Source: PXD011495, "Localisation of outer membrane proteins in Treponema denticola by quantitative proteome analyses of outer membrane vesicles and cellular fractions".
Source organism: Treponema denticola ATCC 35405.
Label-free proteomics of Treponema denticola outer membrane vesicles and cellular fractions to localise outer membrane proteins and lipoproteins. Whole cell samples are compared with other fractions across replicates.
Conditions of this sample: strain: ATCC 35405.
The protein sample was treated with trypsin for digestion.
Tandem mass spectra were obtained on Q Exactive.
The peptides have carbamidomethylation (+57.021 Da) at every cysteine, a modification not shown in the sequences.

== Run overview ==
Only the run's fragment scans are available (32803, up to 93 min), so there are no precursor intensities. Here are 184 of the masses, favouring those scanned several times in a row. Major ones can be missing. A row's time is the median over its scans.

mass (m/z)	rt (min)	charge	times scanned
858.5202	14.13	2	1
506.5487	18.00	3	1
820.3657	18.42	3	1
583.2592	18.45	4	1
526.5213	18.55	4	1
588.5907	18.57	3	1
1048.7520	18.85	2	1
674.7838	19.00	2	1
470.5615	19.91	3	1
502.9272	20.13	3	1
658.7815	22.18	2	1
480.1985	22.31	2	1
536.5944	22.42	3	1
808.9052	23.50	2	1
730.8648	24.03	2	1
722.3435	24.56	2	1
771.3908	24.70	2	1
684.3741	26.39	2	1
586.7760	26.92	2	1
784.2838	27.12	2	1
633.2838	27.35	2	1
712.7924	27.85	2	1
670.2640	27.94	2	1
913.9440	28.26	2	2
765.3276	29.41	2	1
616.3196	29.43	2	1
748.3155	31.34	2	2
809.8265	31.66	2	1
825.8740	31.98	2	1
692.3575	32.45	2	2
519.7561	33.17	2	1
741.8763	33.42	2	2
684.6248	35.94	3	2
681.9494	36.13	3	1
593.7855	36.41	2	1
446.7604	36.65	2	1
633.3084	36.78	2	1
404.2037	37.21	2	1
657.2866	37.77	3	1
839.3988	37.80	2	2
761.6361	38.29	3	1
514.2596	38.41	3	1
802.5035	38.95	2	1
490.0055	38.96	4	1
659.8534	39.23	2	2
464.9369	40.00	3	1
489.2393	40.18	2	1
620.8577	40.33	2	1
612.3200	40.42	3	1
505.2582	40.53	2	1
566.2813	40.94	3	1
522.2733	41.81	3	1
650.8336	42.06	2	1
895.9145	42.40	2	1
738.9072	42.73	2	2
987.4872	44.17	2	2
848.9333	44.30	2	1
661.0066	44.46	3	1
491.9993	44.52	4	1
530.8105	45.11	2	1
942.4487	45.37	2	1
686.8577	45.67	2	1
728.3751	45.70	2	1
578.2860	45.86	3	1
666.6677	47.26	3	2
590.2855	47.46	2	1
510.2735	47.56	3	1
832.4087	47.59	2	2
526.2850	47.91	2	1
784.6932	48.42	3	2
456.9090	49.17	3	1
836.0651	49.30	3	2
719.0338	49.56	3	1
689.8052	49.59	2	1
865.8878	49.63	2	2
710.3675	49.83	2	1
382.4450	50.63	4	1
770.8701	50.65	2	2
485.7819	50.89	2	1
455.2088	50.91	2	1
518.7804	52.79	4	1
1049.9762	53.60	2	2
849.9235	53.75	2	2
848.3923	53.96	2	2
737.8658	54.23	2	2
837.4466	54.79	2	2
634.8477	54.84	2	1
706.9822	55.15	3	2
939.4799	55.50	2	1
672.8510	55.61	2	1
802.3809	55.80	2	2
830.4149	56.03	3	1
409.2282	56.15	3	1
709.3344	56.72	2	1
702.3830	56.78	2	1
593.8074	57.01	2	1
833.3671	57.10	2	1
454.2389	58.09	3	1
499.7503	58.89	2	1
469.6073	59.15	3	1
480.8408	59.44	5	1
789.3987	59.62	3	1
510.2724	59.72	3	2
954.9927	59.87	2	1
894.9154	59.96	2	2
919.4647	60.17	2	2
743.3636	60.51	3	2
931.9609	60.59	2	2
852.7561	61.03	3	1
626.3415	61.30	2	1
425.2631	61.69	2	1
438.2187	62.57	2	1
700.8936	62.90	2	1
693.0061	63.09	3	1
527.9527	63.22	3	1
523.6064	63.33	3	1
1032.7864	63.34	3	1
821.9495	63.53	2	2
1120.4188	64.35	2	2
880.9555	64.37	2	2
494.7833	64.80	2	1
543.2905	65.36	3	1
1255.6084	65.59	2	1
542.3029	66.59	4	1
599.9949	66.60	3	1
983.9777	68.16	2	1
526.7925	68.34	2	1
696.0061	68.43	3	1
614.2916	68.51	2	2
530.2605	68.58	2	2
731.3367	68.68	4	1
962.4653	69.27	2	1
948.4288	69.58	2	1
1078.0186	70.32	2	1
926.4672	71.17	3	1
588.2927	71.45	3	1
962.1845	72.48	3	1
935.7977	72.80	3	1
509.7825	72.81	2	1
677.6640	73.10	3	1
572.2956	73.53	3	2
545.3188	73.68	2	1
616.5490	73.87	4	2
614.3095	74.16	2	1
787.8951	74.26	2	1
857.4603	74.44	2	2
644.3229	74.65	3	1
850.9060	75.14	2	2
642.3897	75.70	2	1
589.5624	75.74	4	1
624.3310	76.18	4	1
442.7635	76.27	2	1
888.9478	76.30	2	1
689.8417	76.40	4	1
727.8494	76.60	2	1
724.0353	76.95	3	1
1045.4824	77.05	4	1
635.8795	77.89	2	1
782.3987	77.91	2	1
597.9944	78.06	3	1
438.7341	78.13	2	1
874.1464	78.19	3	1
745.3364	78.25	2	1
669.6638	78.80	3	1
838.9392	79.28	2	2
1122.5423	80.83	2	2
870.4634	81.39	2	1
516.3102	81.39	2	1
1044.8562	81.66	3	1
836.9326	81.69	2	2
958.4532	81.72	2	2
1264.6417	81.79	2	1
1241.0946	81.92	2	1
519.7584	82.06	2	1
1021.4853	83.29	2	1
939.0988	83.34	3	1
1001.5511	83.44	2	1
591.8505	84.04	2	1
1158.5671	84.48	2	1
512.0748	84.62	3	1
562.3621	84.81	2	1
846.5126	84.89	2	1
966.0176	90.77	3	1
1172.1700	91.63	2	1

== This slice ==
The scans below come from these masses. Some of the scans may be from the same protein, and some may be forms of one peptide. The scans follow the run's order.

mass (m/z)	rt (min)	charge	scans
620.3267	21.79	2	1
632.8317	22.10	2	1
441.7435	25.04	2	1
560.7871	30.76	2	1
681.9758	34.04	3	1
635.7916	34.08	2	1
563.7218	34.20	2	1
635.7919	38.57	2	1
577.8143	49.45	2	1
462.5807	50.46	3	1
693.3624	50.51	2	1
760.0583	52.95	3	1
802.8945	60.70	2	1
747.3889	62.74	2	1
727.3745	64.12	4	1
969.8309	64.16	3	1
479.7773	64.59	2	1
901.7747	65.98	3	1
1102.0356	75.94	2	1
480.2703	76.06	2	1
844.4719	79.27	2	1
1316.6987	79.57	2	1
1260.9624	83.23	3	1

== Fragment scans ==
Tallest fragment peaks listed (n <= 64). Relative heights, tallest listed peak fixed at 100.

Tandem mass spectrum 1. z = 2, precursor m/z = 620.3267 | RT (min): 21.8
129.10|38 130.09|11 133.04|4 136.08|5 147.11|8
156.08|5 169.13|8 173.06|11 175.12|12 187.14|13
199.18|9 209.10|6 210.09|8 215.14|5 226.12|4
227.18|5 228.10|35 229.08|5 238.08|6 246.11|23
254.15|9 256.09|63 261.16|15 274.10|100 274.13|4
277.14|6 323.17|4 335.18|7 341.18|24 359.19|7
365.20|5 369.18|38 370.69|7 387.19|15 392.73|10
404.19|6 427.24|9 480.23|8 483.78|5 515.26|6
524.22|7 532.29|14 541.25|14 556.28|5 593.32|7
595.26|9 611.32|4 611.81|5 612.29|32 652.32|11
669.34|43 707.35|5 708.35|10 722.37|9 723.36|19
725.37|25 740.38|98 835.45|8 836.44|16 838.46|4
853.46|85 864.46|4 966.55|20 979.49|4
Suggested sequence: DGTIIAHRDNK (confidence 0.99)
Fragment matches: y(1)-H2O+ at 129.10 | y(1)-NH3+ at 130.09 | y(1)+ at 147.11 | b(2)+ at 173.06 | TI-CO internal at 187.14 | II-CO internal at 199.18 | AH internal at 209.10 | TI internal at 215.14 | II internal at 227.18 | a(3)+ at 246.11 | b(3)-H2O+ at 256.09 | y(2)+ at 261.16 | b(3)+ at 274.10 | y(5)++ at 335.18 | a(4)+ at 359.19 | AHR internal at 365.20 | b(4)-H2O+ at 369.18 | y(6)++ at 370.69 | b(4)+ at 387.19 | y(7)++ at 427.24 | AHRD internal at 480.23 | y(8)++ at 483.78 | y(4)-NH3+ at 515.26 | y(4)+ at 532.29 | prec-H2O++ at 611.32 | prec-NH3++ at 611.81 | y(5)-NH3+ at 652.32 | y(5)+ at 669.34 | y(6)-H2O+ at 722.37 | y(6)-NH3+ at 723.36 | y(6)+ at 740.38 | y(7)-H2O+ at 835.45 | y(7)-NH3+ at 836.44 | y(7)+ at 853.46 | b(8)+ at 864.46 | y(8)+ at 966.55 | b(9)+ at 979.49

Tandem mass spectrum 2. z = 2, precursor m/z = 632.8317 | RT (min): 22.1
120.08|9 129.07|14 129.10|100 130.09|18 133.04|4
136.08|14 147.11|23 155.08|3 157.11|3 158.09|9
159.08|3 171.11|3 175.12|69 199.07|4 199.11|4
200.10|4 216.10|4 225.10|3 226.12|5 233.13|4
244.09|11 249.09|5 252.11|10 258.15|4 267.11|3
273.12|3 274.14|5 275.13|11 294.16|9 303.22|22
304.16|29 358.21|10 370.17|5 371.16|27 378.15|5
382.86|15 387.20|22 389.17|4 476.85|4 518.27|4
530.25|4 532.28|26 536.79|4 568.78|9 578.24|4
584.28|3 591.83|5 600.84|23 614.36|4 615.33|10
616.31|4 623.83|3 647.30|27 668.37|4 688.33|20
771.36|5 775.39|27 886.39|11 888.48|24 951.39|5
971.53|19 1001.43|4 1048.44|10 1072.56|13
Suggested sequence: KTM[+15.9949]IKDVEER (confidence 0.99)
Fragment matches: y(1)-H2O+ at 157.11 | y(1)-NH3+ at 158.09 | y(1)+ at 175.12 | y(2)+ at 304.16 | y(8)++ at 518.27 | y(4)+ at 532.28 | y(9)-CH4SO++ at 536.79 | y(9)++ at 568.78 | prec-CH4SO++ at 600.84 | prec-H2O++ at 623.83 | y(5)+ at 647.30 | y(6)+ at 775.39 | y(7)+ at 888.48 | y(9)-CH4SO+ at 1072.56

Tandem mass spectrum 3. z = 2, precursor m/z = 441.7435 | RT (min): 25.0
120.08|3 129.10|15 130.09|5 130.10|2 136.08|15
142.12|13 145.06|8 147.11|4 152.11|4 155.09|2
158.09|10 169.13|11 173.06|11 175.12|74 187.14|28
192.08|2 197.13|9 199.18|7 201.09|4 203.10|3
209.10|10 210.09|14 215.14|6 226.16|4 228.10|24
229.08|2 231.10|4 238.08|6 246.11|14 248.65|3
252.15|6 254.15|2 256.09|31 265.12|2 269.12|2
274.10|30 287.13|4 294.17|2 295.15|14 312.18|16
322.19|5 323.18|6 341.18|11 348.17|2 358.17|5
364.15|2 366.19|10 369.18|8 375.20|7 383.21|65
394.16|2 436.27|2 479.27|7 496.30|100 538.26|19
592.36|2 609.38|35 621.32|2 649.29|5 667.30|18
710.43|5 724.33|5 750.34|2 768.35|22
Compared with scan 1, this peptide measures about 357.17 Da lighter. Shared peaks include scan 1's b(2)+ and b(3)+. Moved by the same mass, divided by the ion's charge: that scan's y(4)+ to 175.12 (y(1)+ here), y(5)+ to 312.18 (y(2)+ here), y(6)+ to 383.21 (y(3)+ here), y(7)+ to 496.30 (y(4)+ here), y(7)++ to 248.65 (y(4)++ here).
Suggested sequence: DGTIIAHR (confidence 0.99)
Fragment matches: a(2)+ at 145.06 | y(1)-NH3+ at 158.09 | b(2)+ at 173.06 | y(1)+ at 175.12 | AH internal at 209.10 | a(3)+ at 246.11 | y(4)++ at 248.65 | b(3)-H2O+ at 256.09 | b(3)+ at 274.10 | y(2)-H2O+ at 294.17 | y(2)-NH3+ at 295.15 | y(2)+ at 312.18 | IAH internal at 322.19 | y(3)-NH3+ at 366.19 | b(4)-H2O+ at 369.18 | y(3)+ at 383.21 | y(4)-NH3+ at 479.27 | y(4)+ at 496.30 | y(5)-NH3+ at 592.36 | y(5)+ at 609.38 | y(6)+ at 710.43
Further peaks fit a co-eluting peptide: ITEYAER [z=2] - b(2)+ at 215.14 | y(3)+ at 375.20 | y(4)+ at 538.26 | y(5)+ at 667.30 | y(6)+ at 768.35

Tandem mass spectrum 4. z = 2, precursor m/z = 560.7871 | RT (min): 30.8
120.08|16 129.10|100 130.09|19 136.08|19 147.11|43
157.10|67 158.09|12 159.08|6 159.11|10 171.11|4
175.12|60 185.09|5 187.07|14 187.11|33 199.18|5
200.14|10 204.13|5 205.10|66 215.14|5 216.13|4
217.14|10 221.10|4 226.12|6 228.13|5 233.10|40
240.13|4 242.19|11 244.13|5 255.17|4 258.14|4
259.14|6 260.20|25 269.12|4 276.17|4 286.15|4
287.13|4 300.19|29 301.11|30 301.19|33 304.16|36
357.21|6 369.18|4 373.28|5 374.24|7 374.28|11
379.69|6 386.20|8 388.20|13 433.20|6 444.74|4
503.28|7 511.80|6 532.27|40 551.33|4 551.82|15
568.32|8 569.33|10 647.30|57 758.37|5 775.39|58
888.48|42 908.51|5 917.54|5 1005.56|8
Against scan 2, this peptide measures about 144.09 Da lighter. Recurring here: scan 2's y(1)+, y(2)+, y(4)+, y(5)+, y(6)+ and y(7)+.
Suggested sequence: TMIKDVEER (confidence 0.99)
Fragment matches: y(1)-NH3+ at 158.09 | y(1)+ at 175.12 | a(2)+ at 205.10 | KD-CO internal at 216.13 | b(2)+ at 233.10 | IK internal at 242.19 | KD internal at 244.13 | y(2)-H2O+ at 286.15 | y(2)-NH3+ at 287.13 | y(2)+ at 304.16 | IKD internal at 357.21 | y(6)-NH3++ at 379.69 | y(6)++ at 388.20 | y(3)+ at 433.20 | y(7)++ at 444.74 | y(4)+ at 532.27 | y(5)+ at 647.30 | y(6)-NH3+ at 758.37 | y(6)+ at 775.39 | y(7)+ at 888.48

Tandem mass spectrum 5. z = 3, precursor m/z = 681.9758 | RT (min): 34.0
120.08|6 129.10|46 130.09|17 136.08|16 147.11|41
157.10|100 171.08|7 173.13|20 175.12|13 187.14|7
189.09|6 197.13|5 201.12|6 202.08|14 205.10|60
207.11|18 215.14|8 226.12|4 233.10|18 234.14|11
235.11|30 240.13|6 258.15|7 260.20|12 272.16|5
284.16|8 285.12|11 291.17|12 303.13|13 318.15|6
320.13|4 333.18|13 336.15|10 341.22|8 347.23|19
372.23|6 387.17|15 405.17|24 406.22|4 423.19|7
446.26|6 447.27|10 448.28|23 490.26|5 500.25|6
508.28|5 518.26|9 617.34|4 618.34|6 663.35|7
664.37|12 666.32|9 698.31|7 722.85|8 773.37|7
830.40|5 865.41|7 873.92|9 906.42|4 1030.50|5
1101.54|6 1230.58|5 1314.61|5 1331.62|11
Suggested sequence: TMSNTLTEAM[+15.9949]REQENGSK via the M+1 peak (confidence 0.85); none of these (confidence 0.15)
Fragment matches: y(1)-H2O+ at 129.10 | y(1)-NH3+ at 130.09 | y(1)+ at 147.11 | a(2)+ at 205.10 | b(2)+ at 233.10 | y(2)+ at 234.14 | SNT-H2O internal at 285.12 | y(3)+ at 291.17 | SNT internal at 303.13 | b(3)+ at 320.13 | y(12)-CH4SO++ at 666.32 | y(12)++ at 698.31 | y(9)-CH4SO+ at 1030.50 | y(10)-CH4SO+ at 1101.54 | y(11)-CH4SO+ at 1230.58 | y(12)-CH4SO+ at 1331.62

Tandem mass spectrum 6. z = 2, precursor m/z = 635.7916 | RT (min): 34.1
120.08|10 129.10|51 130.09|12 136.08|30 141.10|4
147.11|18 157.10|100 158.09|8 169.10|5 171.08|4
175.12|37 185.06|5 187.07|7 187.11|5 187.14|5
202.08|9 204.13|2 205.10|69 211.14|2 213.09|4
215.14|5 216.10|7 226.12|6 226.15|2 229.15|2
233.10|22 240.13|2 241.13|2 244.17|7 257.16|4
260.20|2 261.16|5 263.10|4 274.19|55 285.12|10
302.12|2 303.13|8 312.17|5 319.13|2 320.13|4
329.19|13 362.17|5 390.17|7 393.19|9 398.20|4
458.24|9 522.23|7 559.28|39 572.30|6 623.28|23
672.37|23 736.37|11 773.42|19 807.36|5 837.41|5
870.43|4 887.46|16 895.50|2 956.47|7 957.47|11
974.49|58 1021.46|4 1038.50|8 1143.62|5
Suggested sequence: TMSNTLTEAM[+15.9949]R (confidence 0.99)
Fragment matches: y(1)-NH3+ at 158.09 | y(1)+ at 175.12 | a(2)+ at 205.10 | b(2)+ at 233.10 | SNT-H2O internal at 285.12 | b(3)-H2O+ at 302.12 | SNT internal at 303.13 | b(3)+ at 320.13 | y(3)-CH4SO+ at 329.19 | y(3)+ at 393.19 | y(4)-CH4SO+ at 458.24 | y(4)+ at 522.23 | y(5)-CH4SO+ at 559.28 | y(5)+ at 623.28 | y(6)-CH4SO+ at 672.37 | y(6)+ at 736.37 | y(7)-CH4SO+ at 773.42 | y(7)+ at 837.41 | y(8)-CH4SO+ at 887.46 | y(9)-CH4SO+ at 974.49 | y(9)-NH3+ at 1021.46

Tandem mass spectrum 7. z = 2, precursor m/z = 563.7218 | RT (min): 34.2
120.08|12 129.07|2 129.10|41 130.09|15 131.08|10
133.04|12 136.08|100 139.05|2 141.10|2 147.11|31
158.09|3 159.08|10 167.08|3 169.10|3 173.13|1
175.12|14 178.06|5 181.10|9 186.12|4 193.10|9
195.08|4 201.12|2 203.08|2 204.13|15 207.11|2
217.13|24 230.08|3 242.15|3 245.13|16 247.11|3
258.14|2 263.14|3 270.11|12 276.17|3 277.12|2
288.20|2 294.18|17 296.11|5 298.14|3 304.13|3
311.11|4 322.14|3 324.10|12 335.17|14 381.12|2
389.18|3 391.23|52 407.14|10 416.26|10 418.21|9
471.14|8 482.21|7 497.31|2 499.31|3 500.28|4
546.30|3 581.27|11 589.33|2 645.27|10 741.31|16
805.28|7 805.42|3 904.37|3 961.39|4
Suggested sequence: TGYCYM[+15.9949]MGK (confidence 0.98)
Fragment matches: y(1)-H2O+ at 129.10 | y(1)-NH3+ at 130.09 | a(2)+ at 131.08 | immonium C(cam) at 133.04 | immonium Y at 136.08 | y(1)+ at 147.11 | b(2)+ at 159.08 | y(2)-H2O+ at 186.12 | y(2)+ at 204.13 | b(3)-H2O+ at 304.13 | b(3)+ at 322.14 | y(3)+ at 335.17 | GYC internal at 381.12 | y(4)-CH4SO+ at 418.21 | CYM[+15.9949] internal at 471.14 | y(4)+ at 482.21 | y(5)-CH4SO+ at 581.27 | y(5)+ at 645.27 | y(6)-CH4SO+ at 741.31 | y(7)-CH4SO+ at 904.37 | y(8)-CH4SO+ at 961.39

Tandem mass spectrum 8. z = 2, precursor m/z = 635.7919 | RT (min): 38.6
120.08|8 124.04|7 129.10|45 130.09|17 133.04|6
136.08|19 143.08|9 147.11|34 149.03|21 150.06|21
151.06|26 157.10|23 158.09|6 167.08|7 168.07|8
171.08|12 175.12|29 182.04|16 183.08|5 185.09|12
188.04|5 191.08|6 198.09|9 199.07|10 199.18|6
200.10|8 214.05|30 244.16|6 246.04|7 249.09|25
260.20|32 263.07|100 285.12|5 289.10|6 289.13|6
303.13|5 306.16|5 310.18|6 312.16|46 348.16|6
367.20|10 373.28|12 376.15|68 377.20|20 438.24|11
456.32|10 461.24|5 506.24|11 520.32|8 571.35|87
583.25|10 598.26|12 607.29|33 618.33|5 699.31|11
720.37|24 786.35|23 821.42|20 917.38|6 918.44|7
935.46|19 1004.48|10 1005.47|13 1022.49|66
Suggested sequence: TM[+15.9949]SNTLTEAMR (confidence 0.99)
Fragment matches: y(1)-NH3+ at 158.09 | y(1)+ at 175.12 | b(2)-CH4SO+ at 185.09 | b(2)+ at 249.09 | SNT-H2O internal at 285.12 | y(2)-NH3+ at 289.13 | SNT internal at 303.13 | y(2)+ at 306.16 | y(3)+ at 377.20 | y(4)+ at 506.24 | y(5)+ at 607.29 | y(6)+ at 720.37 | y(7)+ at 821.42 | y(8)-NH3+ at 918.44 | y(8)+ at 935.46 | y(9)-H2O+ at 1004.48 | y(9)-NH3+ at 1005.47 | y(9)+ at 1022.49

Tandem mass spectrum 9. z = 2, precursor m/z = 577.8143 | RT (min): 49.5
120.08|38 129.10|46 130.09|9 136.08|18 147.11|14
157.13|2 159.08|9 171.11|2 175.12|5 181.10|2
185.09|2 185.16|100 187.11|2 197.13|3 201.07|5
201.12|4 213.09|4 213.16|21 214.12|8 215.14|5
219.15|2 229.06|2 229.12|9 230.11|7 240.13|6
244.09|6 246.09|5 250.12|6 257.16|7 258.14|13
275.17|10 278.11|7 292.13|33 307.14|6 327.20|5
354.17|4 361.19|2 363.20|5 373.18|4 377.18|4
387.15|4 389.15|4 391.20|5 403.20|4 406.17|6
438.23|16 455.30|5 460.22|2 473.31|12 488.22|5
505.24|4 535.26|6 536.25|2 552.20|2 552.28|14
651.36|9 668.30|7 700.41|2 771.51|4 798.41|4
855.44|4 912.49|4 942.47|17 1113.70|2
Suggested sequence: LVSGFVNYQK (confidence 0.99)
Fragment matches: immonium F at 120.08 | y(1)-H2O+ at 129.10 | y(1)-NH3+ at 130.09 | immonium Y at 136.08 | y(1)+ at 147.11 | a(2)+ at 185.16 | VS internal at 187.11 | b(2)+ at 213.16 | VN internal at 214.12 | NY-CO internal at 250.12 | y(2)-H2O+ at 257.16 | y(2)-NH3+ at 258.14 | y(2)+ at 275.17 | NY internal at 278.11 | YQ internal at 292.13 | FVN internal at 361.19 | VNY internal at 377.18 | y(6)-NH3++ at 391.20 | NYQ internal at 406.17 | y(3)+ at 438.23 | VNYQ internal at 505.24 | y(4)-NH3+ at 535.26 | y(4)+ at 552.28 | y(6)+ at 798.41 | y(7)+ at 855.44 | y(8)+ at 942.47

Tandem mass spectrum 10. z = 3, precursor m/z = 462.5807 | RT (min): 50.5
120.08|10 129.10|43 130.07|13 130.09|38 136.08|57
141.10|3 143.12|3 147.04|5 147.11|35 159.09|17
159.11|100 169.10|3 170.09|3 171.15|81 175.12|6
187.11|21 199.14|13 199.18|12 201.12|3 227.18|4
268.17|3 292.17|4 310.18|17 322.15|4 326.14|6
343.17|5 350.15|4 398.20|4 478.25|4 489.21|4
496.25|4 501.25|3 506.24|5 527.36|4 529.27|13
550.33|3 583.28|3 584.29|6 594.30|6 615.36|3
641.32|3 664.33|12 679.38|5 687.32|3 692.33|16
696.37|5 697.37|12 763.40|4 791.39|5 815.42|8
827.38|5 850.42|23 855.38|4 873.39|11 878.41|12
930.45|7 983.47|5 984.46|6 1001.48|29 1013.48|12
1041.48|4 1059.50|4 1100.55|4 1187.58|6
Suggested sequence: VVSVADRYWYK (confidence 0.99)
Fragment matches: y(1)-H2O+ at 129.10 | y(1)-NH3+ at 130.09 | immonium Y at 136.08 | y(1)+ at 147.11 | immonium W at 159.09 | VS-CO internal at 159.11 | VS-H2O internal at 169.10 | a(2)+ at 171.15 | VS internal at 187.11 | b(2)+ at 199.14 | b(3)-H2O+ at 268.17 | y(2)-H2O+ at 292.17 | y(2)+ at 310.18 | YW-CO internal at 322.15 | ADR internal at 343.17 | YW internal at 350.15 | y(3)+ at 496.25 | y(7)++ at 501.25 | y(9)++ at 594.30 | y(5)+ at 815.42 | y(6)+ at 930.45 | y(7)-H2O+ at 983.47 | y(7)-NH3+ at 984.46 | y(7)+ at 1001.48 | y(8)+ at 1100.55 | y(9)+ at 1187.58

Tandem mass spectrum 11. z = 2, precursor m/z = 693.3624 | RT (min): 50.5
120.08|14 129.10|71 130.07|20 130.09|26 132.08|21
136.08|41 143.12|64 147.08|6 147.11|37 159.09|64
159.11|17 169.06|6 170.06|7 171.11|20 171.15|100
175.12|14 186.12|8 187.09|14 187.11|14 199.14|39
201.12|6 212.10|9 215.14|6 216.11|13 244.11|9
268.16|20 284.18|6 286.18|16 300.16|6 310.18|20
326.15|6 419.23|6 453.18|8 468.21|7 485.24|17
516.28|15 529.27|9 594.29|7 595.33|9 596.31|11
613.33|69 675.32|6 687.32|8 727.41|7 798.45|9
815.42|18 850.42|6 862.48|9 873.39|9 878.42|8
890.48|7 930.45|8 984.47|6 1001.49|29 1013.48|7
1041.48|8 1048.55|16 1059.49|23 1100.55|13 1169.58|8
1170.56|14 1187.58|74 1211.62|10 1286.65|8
The same neutral mass as scan 10, at another charge and at about the same time. The peaks in common include that scan's y(1)+, y(2)+, y(5)+, y(6)+, y(7)+, y(8)+, y(9)+ and y(9)++.
Suggested sequence: VVSVADRYWYK (confidence 0.99)
Fragment matches: y(1)-H2O+ at 129.10 | y(1)-NH3+ at 130.09 | immonium Y at 136.08 | y(1)+ at 147.11 | immonium W at 159.09 | VS-CO internal at 159.11 | a(2)+ at 171.15 | VS internal at 187.11 | b(2)+ at 199.14 | b(3)-H2O+ at 268.16 | b(3)+ at 286.18 | y(2)+ at 310.18 | y(9)++ at 594.29 | b(7)+ at 727.41 | y(5)+ at 815.42 | a(8)+ at 862.48 | b(8)+ at 890.48 | y(6)+ at 930.45 | y(7)-NH3+ at 984.47 | y(7)+ at 1001.49 | y(8)+ at 1100.55 | y(9)-H2O+ at 1169.58 | y(9)-NH3+ at 1170.56 | y(9)+ at 1187.58 | y(10)+ at 1286.65
Further peaks fit a co-eluting peptide: GLEGWDGTGGGGSHPNYTNIGKPPTGNK [z=4] - b(2)+ at 171.11 | b(3)+ at 300.16 | y(4)+ at 419.23 | y(5)+ at 516.28 | y(6)+ at 613.33 | y(8)+ at 798.45

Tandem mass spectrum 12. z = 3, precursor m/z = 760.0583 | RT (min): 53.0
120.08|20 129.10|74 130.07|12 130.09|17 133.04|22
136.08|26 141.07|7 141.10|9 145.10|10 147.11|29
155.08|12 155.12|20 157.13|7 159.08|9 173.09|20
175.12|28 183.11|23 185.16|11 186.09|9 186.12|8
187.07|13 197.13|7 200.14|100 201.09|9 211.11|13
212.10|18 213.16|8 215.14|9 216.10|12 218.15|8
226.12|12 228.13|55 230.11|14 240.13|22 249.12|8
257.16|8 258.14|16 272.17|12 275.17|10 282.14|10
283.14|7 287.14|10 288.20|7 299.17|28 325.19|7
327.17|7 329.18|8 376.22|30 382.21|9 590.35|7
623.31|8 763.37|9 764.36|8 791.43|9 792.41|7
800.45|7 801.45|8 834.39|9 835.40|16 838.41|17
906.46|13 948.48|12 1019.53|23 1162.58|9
Suggested sequence: NLATATADGKDTVLN[+0.9840]SNTITQK via the M+1 peak (confidence 0.50); NLATATADGKDTVLNSN[+0.9840]TITQK via the M+1 peak (confidence 0.35)
Fragment matches (first sequence): y(1)-H2O+ at 129.10 | y(1)-NH3+ at 130.09 | y(1)+ at 147.11 | a(2)+ at 200.14 | b(2)-NH3+ at 211.11 | b(2)+ at 228.13 | y(2)-H2O+ at 257.16 | y(2)-NH3+ at 258.14 | y(2)+ at 275.17 | b(3)-NH3+ at 282.14 | b(3)+ at 299.17 | NTI internal at 329.18 | y(3)+ at 376.22 | b(4)-H2O+ at 382.21 | y(5)+ at 590.35 | y(7)+ at 791.43 | b(17)-H2O++ at 835.40 | y(8)+ at 906.46 | y(9)+ at 1019.53

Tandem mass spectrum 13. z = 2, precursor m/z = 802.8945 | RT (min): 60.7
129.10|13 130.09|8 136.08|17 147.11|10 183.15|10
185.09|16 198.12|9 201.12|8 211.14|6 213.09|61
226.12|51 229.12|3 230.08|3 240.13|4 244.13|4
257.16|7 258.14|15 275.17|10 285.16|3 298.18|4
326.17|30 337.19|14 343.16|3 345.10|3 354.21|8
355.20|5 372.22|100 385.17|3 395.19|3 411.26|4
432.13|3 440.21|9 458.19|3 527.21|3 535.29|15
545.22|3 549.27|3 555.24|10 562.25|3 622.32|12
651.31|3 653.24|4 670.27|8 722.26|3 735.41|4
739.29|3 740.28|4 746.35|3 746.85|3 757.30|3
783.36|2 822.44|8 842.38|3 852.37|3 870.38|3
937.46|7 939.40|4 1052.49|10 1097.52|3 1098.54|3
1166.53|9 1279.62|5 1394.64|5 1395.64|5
Suggested sequence: IPDLNDDSLSYPQK (confidence 0.99)
Fragment matches: y(1)-H2O+ at 129.10 | y(1)-NH3+ at 130.09 | immonium Y at 136.08 | y(1)+ at 147.11 | a(2)+ at 183.15 | PD-CO internal at 185.09 | PQ-CO internal at 198.12 | SL internal at 201.12 | b(2)+ at 211.14 | PD internal at 213.09 | PQ internal at 226.12 | DL internal at 229.12 | ND internal at 230.08 | y(2)-H2O+ at 257.16 | y(2)-NH3+ at 258.14 | y(2)+ at 275.17 | a(3)+ at 298.18 | b(3)+ at 326.17 | DLN internal at 343.16 | NDD internal at 345.10 | y(3)-H2O+ at 354.21 | y(3)-NH3+ at 355.20 | y(3)+ at 372.22 | NDDS internal at 432.13 | PDLN internal at 440.21 | DLND internal at 458.19 | y(4)+ at 535.29 | PDLND internal at 555.24 | y(5)+ at 622.32 | PDLNDD internal at 670.27 | y(6)+ at 735.41 | y(13)++ at 746.35 | y(13)++ isotope at 746.85 | b(7)+ at 783.36 | y(7)+ at 822.44 | b(8)-H2O+ at 852.37 | b(8)+ at 870.38 | y(8)+ at 937.46 | y(9)+ at 1052.49 | y(10)+ at 1166.53 | y(11)+ at 1279.62 | y(12)+ at 1394.64 | y(12)+ isotope at 1395.64

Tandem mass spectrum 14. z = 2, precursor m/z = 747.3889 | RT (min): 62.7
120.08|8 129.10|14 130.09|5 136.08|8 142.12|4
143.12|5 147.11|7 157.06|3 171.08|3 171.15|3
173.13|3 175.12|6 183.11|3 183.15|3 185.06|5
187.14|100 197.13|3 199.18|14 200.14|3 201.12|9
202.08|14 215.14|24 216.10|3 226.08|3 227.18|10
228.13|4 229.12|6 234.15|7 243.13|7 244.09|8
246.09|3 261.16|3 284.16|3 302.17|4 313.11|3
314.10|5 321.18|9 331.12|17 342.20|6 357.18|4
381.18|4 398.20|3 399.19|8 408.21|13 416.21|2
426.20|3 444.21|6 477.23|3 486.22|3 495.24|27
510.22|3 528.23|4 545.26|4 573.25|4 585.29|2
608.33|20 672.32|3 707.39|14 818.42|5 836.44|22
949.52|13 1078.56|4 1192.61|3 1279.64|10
Suggested sequence: TLSNEIEVLSSSSK (confidence 0.99)
Fragment matches: y(1)-H2O+ at 129.10 | y(1)-NH3+ at 130.09 | y(1)+ at 147.11 | LS-CO internal at 173.13 | LS-H2O internal at 183.11 | a(2)+ at 187.14 | b(2)-H2O+ at 197.13 | LS internal at 201.12 | SN internal at 202.08 | b(2)+ at 215.14 | NE-CO internal at 216.10 | NE-H2O internal at 226.08 | EV internal at 229.12 | y(2)+ at 234.15 | EI internal at 243.13 | NE internal at 244.09 | b(3)-H2O+ at 284.16 | b(3)+ at 302.17 | SNE-H2O internal at 313.11 | y(3)+ at 321.18 | SNE internal at 331.12 | IEV internal at 342.20 | NEI internal at 357.18 | b(4)-H2O+ at 398.20 | b(4)-NH3+ at 399.19 | y(4)+ at 408.21 | b(4)+ at 416.21 | LSNE internal at 444.21 | y(5)-H2O+ at 477.23 | NEIE internal at 486.22 | y(5)+ at 495.24 | b(5)-NH3+ at 528.23 | b(5)+ at 545.26 | y(6)+ at 608.33 | y(7)+ at 707.39 | y(8)-H2O+ at 818.42 | y(8)+ at 836.44 | y(9)+ at 949.52 | y(10)+ at 1078.56 | y(11)+ at 1192.61 | y(12)+ at 1279.64

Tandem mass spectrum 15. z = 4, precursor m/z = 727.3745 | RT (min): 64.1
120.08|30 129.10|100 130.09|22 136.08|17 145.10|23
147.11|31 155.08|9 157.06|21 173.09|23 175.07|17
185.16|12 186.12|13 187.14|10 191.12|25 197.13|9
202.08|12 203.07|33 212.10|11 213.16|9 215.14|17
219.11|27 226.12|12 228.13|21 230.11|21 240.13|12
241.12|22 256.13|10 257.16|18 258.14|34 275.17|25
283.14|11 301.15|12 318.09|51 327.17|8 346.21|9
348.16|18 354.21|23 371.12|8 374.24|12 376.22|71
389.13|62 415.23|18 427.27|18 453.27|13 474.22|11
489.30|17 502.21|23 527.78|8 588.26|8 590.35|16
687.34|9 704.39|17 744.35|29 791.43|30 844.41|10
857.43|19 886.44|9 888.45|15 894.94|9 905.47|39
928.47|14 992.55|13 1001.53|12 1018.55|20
Suggested sequence: SDDAIKNLATATADGKDTVLNSNTITQK via the M+1 peak (confidence 0.99)
Fragment matches: y(1)-H2O+ at 129.10 | y(1)-NH3+ at 130.09 | AT-CO internal at 145.10 | y(1)+ at 147.11 | AT-H2O internal at 155.08 | AT internal at 173.09 | a(2)+ at 175.07 | VL-CO internal at 185.16 | GK internal at 186.12 | TI-CO internal at 187.14 | TI-H2O internal at 197.13 | NS internal at 202.08 | b(2)+ at 203.07 | TQ-H2O internal at 212.10 | VL internal at 213.16 | TI internal at 215.14 | NL internal at 228.13 | TQ internal at 230.11 | y(2)-H2O+ at 257.16 | y(2)-NH3+ at 258.14 | y(2)+ at 275.17 | DGK internal at 301.15 | b(3)+ at 318.09 | b(4)-H2O+ at 371.12 | y(3)+ at 376.22 | b(4)+ at 389.13 | AIKN internal at 427.27 | a(5)+ at 474.22 | y(4)+ at 489.30 | b(5)+ at 502.21 | y(5)+ at 590.35 | y(6)+ at 704.39 | b(7)+ at 744.35 | y(7)+ at 791.43 | b(17)++ at 844.41 | b(8)+ at 857.43 | y(8)-NH3+ at 888.45 | b(18)++ at 894.94 | y(8)+ at 905.47 | b(9)+ at 928.47 | y(9)-NH3+ at 1001.53 | y(9)+ at 1018.55

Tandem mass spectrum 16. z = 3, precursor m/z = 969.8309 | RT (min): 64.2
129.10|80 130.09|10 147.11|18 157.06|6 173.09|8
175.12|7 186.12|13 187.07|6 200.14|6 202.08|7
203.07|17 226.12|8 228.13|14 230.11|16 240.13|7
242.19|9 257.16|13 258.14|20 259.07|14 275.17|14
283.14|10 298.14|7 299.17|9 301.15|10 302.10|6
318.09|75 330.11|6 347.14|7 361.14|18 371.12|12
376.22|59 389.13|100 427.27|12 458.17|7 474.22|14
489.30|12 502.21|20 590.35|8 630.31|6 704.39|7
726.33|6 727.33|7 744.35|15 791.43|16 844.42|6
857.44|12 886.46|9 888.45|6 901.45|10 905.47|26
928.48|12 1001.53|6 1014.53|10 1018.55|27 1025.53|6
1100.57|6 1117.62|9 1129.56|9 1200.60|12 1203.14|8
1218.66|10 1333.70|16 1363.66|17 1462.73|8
Suggested sequence: SDDAIKNLATATADGKDTVLNSNTITQK via the M+2 peak (confidence 0.99)
Fragment matches: y(1)-H2O+ at 129.10 | y(1)-NH3+ at 130.09 | y(1)+ at 147.11 | AT internal at 173.09 | GK internal at 186.12 | DA internal at 187.07 | NL-CO internal at 200.14 | NS internal at 202.08 | b(2)+ at 203.07 | NL internal at 228.13 | TQ internal at 230.11 | IK internal at 242.19 | y(2)-H2O+ at 257.16 | y(2)-NH3+ at 258.14 | y(2)+ at 275.17 | NLA internal at 299.17 | DGK internal at 301.15 | DDA internal at 302.10 | b(3)+ at 318.09 | a(4)+ at 361.14 | b(4)-H2O+ at 371.12 | y(3)+ at 376.22 | b(4)+ at 389.13 | AIKN internal at 427.27 | a(5)+ at 474.22 | y(4)+ at 489.30 | b(5)+ at 502.21 | y(5)+ at 590.35 | b(6)+ at 630.31 | y(6)+ at 704.39 | b(7)-NH3+ at 727.33 | b(7)+ at 744.35 | y(7)+ at 791.43 | b(17)++ at 844.42 | b(8)+ at 857.44 | y(8)-NH3+ at 888.45 | y(8)+ at 905.47 | b(9)+ at 928.48 | y(9)-NH3+ at 1001.53 | y(9)+ at 1018.55 | b(11)+ at 1100.57 | y(10)+ at 1117.62 | y(11)+ at 1218.66 | y(12)+ at 1333.70

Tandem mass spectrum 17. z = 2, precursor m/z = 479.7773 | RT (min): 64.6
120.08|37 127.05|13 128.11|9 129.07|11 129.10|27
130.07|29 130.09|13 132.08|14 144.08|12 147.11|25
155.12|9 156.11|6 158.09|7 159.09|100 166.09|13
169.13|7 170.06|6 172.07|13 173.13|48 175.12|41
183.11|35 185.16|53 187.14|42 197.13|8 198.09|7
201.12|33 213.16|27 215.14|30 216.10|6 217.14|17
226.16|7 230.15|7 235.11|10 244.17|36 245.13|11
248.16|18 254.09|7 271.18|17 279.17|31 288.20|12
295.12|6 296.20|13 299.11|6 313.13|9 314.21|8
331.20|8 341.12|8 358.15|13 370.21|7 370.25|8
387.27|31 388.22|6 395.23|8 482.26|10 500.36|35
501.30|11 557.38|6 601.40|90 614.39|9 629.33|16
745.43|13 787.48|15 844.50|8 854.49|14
Suggested sequence: NGWTIVIR (confidence 0.99)
Fragment matches: a(2)+ at 144.08 | y(1)-NH3+ at 158.09 | immonium W at 159.09 | b(2)+ at 172.07 | y(1)+ at 175.12 | y(2)-NH3+ at 271.18 | y(2)+ at 288.20 | TIV-H2O internal at 296.20 | TIV internal at 314.21 | b(3)-NH3+ at 341.12 | b(3)+ at 358.15 | y(3)-NH3+ at 370.25 | y(3)+ at 387.27 | y(4)+ at 500.36 | y(5)+ at 601.40 | y(6)+ at 787.48 | y(7)+ at 844.50

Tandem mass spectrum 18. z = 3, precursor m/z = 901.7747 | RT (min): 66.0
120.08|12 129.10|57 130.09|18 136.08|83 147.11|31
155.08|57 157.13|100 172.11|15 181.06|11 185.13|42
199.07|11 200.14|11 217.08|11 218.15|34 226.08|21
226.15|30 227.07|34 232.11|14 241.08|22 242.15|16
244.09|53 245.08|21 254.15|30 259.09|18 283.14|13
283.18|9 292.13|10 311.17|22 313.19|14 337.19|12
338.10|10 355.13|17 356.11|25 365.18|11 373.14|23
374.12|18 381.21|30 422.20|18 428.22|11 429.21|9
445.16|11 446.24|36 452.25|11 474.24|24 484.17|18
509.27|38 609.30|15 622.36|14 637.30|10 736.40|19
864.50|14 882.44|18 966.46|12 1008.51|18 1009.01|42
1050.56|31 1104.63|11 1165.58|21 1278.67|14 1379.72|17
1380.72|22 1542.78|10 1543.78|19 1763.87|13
Suggested sequence: ALQDEEPGVGYYTLDGEKNIGAYAK via the M+2 peak (confidence 0.99)
Fragment matches: y(1)-H2O+ at 129.10 | y(1)-NH3+ at 130.09 | immonium Y at 136.08 | y(1)+ at 147.11 | a(2)+ at 157.13 | b(2)+ at 185.13 | y(2)-H2O+ at 200.14 | y(2)+ at 218.15 | IGA internal at 242.15 | PGV internal at 254.15 | GAY internal at 292.13 | PGVG internal at 311.17 | b(3)+ at 313.19 | QDE-H2O internal at 355.13 | DEE-H2O internal at 356.11 | QDE internal at 373.14 | DEE internal at 374.12 | y(3)+ at 381.21 | b(4)+ at 428.22 | GEKN internal at 429.21 | y(4)+ at 452.25 | PGVGY internal at 474.24 | y(5)+ at 509.27 | y(6)+ at 622.36 | PGVGYY internal at 637.30 | y(7)+ at 736.40 | y(8)+ at 864.50 | y(19)++ at 1008.51 | y(19)++ isotope at 1009.01 | y(10)+ at 1050.56 | y(11)+ at 1165.58 | y(12)+ at 1278.67 | y(13)+ at 1379.72 | y(13)+ isotope at 1380.72 | y(14)+ at 1542.78 | y(14)+ isotope at 1543.78

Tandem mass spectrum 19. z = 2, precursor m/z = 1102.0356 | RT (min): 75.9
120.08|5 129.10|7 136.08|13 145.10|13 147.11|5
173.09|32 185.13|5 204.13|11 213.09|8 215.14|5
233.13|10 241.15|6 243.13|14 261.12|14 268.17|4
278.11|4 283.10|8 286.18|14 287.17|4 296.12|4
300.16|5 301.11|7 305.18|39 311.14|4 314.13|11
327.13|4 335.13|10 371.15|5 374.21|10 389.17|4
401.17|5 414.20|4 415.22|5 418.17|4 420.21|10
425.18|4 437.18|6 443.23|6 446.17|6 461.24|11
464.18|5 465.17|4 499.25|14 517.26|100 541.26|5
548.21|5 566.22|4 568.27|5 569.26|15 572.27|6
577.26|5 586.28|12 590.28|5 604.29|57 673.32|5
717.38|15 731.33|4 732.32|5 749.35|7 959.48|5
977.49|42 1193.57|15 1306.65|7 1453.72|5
Suggested sequence: TALEGNYFISEPYLSPDTGK via the M+1 peak (confidence 0.99)
Fragment matches: immonium F at 120.08 | y(1)-H2O+ at 129.10 | immonium Y at 136.08 | a(2)+ at 145.10 | y(1)+ at 147.11 | b(2)+ at 173.09 | AL internal at 185.13 | y(2)+ at 204.13 | PD internal at 213.09 | LE-CO internal at 215.14 | PY-CO internal at 233.13 | LE internal at 243.13 | PY internal at 261.12 | b(3)-H2O+ at 268.17 | NY internal at 278.11 | EGN-H2O internal at 283.10 | b(3)+ at 286.18 | y(3)-H2O+ at 287.17 | SEP-H2O internal at 296.12 | LEG internal at 300.16 | EGN internal at 301.11 | y(3)+ at 305.18 | YF internal at 311.14 | SEP internal at 314.13 | GNY internal at 335.13 | PDTG internal at 371.15 | PYL internal at 374.21 | SPDT internal at 401.17 | LEGN internal at 414.20 | b(4)+ at 415.22 | y(4)+ at 420.21 | NYF internal at 425.18 | PYLS internal at 461.24 | EGNY internal at 464.18 | y(5)-H2O+ at 499.25 | y(5)+ at 517.26 | b(6)-H2O+ at 568.27 | b(6)-NH3+ at 569.26 | b(6)+ at 586.28 | y(6)+ at 604.29 | PYLSPD internal at 673.32 | y(7)+ at 717.38 | b(7)-H2O+ at 731.33 | b(7)-NH3+ at 732.32 | b(7)+ at 749.35 | y(9)-H2O+ at 959.48 | y(9)+ at 977.49 | y(11)+ at 1193.57 | y(12)+ at 1306.65 | y(13)+ at 1453.72

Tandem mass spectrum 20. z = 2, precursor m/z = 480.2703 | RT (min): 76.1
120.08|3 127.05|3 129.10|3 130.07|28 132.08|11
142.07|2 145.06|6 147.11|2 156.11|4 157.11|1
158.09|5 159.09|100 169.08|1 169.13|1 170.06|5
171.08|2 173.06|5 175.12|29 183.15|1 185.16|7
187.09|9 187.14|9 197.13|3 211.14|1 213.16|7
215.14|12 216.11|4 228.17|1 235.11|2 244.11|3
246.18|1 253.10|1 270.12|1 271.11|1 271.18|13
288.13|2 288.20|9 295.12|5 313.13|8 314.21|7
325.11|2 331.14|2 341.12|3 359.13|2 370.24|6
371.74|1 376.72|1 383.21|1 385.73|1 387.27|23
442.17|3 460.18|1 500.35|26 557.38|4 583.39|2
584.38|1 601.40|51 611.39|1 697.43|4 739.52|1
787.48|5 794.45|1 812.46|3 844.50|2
Against scan 17, this peptide measures about 0.99 Da heavier. The peaks in common include that scan's y(1)+, y(2)+, y(3)+, y(4)+, y(5)+, y(6)+ and y(7)+. Shifted by that mass: scan 17's b(2)+ to 173.06, b(3)+ to 359.13.
Suggested sequence: N[+0.9840]GWTIVIR (confidence 0.99)
Fragment matches: a(2)+ at 145.06 | y(1)-H2O+ at 157.11 | y(1)-NH3+ at 158.09 | immonium W at 159.09 | b(2)+ at 173.06 | y(1)+ at 175.12 | IV-CO internal at 185.16 | TI-CO internal at 187.14 | TI-H2O internal at 197.13 | IV internal at 213.16 | TI internal at 215.14 | GW-CO internal at 216.11 | GW internal at 244.11 | WT-H2O internal at 270.12 | y(2)-NH3+ at 271.18 | WT internal at 288.13 | y(2)+ at 288.20 | TIV internal at 314.21 | a(3)+ at 331.14 | b(3)-H2O+ at 341.12 | b(3)+ at 359.13 | y(3)-NH3+ at 370.24 | y(6)-NH3++ at 385.73 | y(3)+ at 387.27 | b(4)-H2O+ at 442.17 | b(4)+ at 460.18 | y(4)+ at 500.35 | y(5)-H2O+ at 583.39 | y(5)+ at 601.40 | y(6)+ at 787.48 | y(7)+ at 844.50

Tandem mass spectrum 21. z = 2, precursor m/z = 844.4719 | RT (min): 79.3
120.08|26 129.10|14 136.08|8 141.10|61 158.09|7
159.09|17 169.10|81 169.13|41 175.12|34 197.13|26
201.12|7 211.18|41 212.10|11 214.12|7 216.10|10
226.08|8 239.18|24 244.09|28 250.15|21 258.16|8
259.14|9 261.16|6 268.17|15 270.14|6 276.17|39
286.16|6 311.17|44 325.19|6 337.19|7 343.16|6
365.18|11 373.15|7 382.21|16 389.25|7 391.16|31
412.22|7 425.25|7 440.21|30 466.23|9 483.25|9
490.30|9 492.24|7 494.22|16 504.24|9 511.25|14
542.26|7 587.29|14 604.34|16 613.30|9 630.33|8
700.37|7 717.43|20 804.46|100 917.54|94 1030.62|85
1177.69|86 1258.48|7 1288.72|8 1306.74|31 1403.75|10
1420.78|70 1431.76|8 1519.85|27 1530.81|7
Suggested sequence: APVNEFLISLNTLTR (confidence 0.99)
Fragment matches: immonium F at 120.08 | a(2)+ at 141.10 | y(1)-NH3+ at 158.09 | b(2)+ at 169.10 | PV-CO internal at 169.13 | y(1)+ at 175.12 | PV internal at 197.13 | IS internal at 201.12 | VN internal at 214.12 | NT internal at 216.10 | NE-H2O internal at 226.08 | NE internal at 244.09 | b(3)-H2O+ at 250.15 | y(2)-NH3+ at 259.14 | FL internal at 261.16 | b(3)+ at 268.17 | y(2)+ at 276.17 | PVN internal at 311.17 | VNE internal at 343.16 | b(4)-NH3+ at 365.18 | b(4)+ at 382.21 | y(3)+ at 389.25 | NEF internal at 391.16 | PVNE internal at 440.21 | a(5)+ at 483.25 | y(4)+ at 490.30 | b(5)-NH3+ at 494.22 | NEFL internal at 504.24 | b(5)+ at 511.25 | PVNEF internal at 587.29 | y(5)+ at 604.34 | y(6)+ at 717.43 | y(7)+ at 804.46 | y(8)+ at 917.54 | y(9)+ at 1030.62 | y(10)+ at 1177.69 | y(11)-H2O+ at 1288.72 | y(11)+ at 1306.74 | y(12)-NH3+ at 1403.75 | y(12)+ at 1420.78 | y(13)+ at 1519.85

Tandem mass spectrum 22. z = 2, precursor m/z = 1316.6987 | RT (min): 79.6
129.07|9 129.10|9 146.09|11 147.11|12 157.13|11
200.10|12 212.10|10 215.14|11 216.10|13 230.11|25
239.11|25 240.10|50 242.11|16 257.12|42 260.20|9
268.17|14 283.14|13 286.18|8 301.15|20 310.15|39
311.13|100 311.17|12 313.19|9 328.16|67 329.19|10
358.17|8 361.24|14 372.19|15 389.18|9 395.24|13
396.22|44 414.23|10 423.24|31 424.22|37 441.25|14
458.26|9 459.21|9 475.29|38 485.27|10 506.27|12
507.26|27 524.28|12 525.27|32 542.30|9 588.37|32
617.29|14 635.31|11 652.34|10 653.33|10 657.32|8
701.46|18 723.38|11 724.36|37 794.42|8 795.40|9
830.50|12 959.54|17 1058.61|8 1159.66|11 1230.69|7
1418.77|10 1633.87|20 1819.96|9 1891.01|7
Suggested sequence: QQAITQAASVSQTSATVEEIINTIK via the M+1 peak (confidence 0.99)
Fragment matches: y(1)-H2O+ at 129.10 | y(1)+ at 147.11 | QA internal at 200.10 | TQ-H2O internal at 212.10 | IT internal at 215.14 | SQ internal at 216.10 | TQ internal at 230.11 | b(2)-H2O+ at 239.11 | b(2)-NH3+ at 240.10 | b(2)+ at 257.12 | y(2)+ at 260.20 | AIT-H2O internal at 268.17 | TQA-H2O internal at 283.14 | AIT internal at 286.18 | TQA internal at 301.15 | b(3)-H2O+ at 310.15 | b(3)-NH3+ at 311.13 | QAI internal at 313.19 | b(3)+ at 328.16 | y(3)+ at 361.24 | TQAA internal at 372.19 | QAIT internal at 414.23 | b(4)-H2O+ at 423.24 | b(4)-NH3+ at 424.22 | y(4)-NH3+ at 458.26 | TVEE internal at 459.21 | y(4)+ at 475.29 | b(5)-H2O+ at 524.28 | b(5)-NH3+ at 525.27 | b(5)+ at 542.30 | y(5)+ at 588.37 | b(6)-H2O+ at 652.34 | b(6)-NH3+ at 653.33 | y(6)+ at 701.46 | b(7)-H2O+ at 723.38 | b(7)-NH3+ at 724.36 | b(8)-H2O+ at 794.42 | b(8)-NH3+ at 795.40 | y(7)+ at 830.50 | y(8)+ at 959.54 | y(9)+ at 1058.61 | y(10)+ at 1159.66 | y(11)+ at 1230.69 | y(13)+ at 1418.77 | y(15)+ at 1633.87 | y(17)+ at 1819.96 | y(18)+ at 1891.01

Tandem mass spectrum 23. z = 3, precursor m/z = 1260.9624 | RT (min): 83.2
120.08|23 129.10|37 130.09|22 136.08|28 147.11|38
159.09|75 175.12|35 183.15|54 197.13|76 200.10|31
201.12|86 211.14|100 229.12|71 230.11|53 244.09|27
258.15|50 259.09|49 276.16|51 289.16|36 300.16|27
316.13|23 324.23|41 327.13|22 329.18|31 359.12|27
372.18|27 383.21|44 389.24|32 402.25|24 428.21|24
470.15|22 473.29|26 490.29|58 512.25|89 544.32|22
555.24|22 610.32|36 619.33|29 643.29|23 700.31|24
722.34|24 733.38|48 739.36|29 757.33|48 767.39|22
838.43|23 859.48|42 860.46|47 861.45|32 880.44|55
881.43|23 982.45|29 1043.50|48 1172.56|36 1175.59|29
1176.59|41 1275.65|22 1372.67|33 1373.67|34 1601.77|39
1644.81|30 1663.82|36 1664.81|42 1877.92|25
Suggested sequence: DIAQGEGDLTVQLPLIGNDEVTQLSEYFNETIEK via the M+2 peak (confidence 0.85); none of these (confidence 0.15)
Fragment matches: immonium F at 120.08 | y(1)-H2O+ at 129.10 | y(1)-NH3+ at 130.09 | immonium Y at 136.08 | y(1)+ at 147.11 | a(2)+ at 201.12 | b(2)+ at 229.12 | GEG internal at 244.09 | y(2)-H2O+ at 258.15 | y(2)+ at 276.16 | b(3)+ at 300.16 | LPL internal at 324.23 | TVQ internal at 329.18 | NDE internal at 359.12 | y(3)+ at 389.24 | b(4)+ at 428.21 | y(4)+ at 490.29 | PLIGND internal at 610.32 | y(5)+ at 619.33 | y(6)+ at 733.38 | y(7)+ at 880.44 | b(10)-H2O+ at 982.45 | y(8)+ at 1043.50 | y(9)+ at 1172.56 | y(11)+ at 1372.67 | y(11)+ isotope at 1373.67 | y(13)+ at 1601.77

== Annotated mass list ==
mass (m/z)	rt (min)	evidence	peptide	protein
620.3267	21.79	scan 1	DGTIIAHRDNK	Methyl-accepting chemotaxis protein (Q73KE8)
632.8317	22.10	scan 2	KTM[+15.9949]IKDVEER	Methyl-accepting chemotaxis protein (Q73KE8)
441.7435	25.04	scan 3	DGTIIAHR	Methyl-accepting chemotaxis protein (Q73KE8)
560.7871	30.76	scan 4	TMIKDVEER	Methyl-accepting chemotaxis protein (Q73KE8)
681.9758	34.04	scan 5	TMSNTLTEAM[+15.9949]REQENGSK via the M+1 peak	Methyl-accepting chemotaxis protein (Q73KE8)
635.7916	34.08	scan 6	TMSNTLTEAM[+15.9949]R	Methyl-accepting chemotaxis protein (Q73KE8)
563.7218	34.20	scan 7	TGYCYM[+15.9949]MGK	Methyl-accepting chemotaxis protein (Q73KE8)
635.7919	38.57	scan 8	TM[+15.9949]SNTLTEAMR	Methyl-accepting chemotaxis protein (Q73KE8)
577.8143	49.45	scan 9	LVSGFVNYQK	Methyl-accepting chemotaxis protein (Q73KE8)
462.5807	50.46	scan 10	VVSVADRYWYK	Methyl-accepting chemotaxis protein (Q73KE8)
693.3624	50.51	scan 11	VVSVADRYWYK	Methyl-accepting chemotaxis protein (Q73KE8)
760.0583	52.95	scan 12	NLATATADGKDTVLN[+0.9840]SNTITQK via the M+1 peak (uncertain)	Methyl-accepting chemotaxis protein (Q73KE8)
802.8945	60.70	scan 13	IPDLNDDSLSYPQK	Methyl-accepting chemotaxis protein (Q73KE8)
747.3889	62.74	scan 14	TLSNEIEVLSSSSK	Methyl-accepting chemotaxis protein (Q73KE8)
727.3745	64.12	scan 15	SDDAIKNLATATADGKDTVLNSNTITQK via the M+1 peak	Methyl-accepting chemotaxis protein (Q73KE8)
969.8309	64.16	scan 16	SDDAIKNLATATADGKDTVLNSNTITQK via the M+2 peak	Methyl-accepting chemotaxis protein (Q73KE8)
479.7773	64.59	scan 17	NGWTIVIR	Methyl-accepting chemotaxis protein (Q73KE8)
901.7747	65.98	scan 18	ALQDEEPGVGYYTLDGEKNIGAYAK via the M+2 peak	Methyl-accepting chemotaxis protein (Q73KE8)
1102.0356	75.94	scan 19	TALEGNYFISEPYLSPDTGK via the M+1 peak	Methyl-accepting chemotaxis protein (Q73KE8)
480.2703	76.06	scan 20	N[+0.9840]GWTIVIR	Methyl-accepting chemotaxis protein (Q73KE8)
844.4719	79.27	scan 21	APVNEFLISLNTLTR	Methyl-accepting chemotaxis protein (Q73KE8)
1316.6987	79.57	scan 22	QQAITQAASVSQTSATVEEIINTIK via the M+1 peak	Methyl-accepting chemotaxis protein (Q73KE8)
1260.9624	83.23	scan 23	DIAQGEGDLTVQLPLIGNDEVTQLSEYFNETIEK via the M+2 peak	Methyl-accepting chemotaxis protein (Q73KE8)

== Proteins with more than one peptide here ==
- Scans 1, 2, 3, 4, 5, 6, 7, 8, 9, 10, 11, 12, 13, 14, 15, 16, 17, 18, 19, 20, 21, 22 and 23: 19 peptides of Methyl-accepting chemotaxis protein (TDE_2270, Q73KE8). These scans cover residues 38-47, 76-89, 122-152, 193-222, 240-264, 268-290, 327-360, 405-429, 466-493, 563-576 and 594-611 of its 699 residues.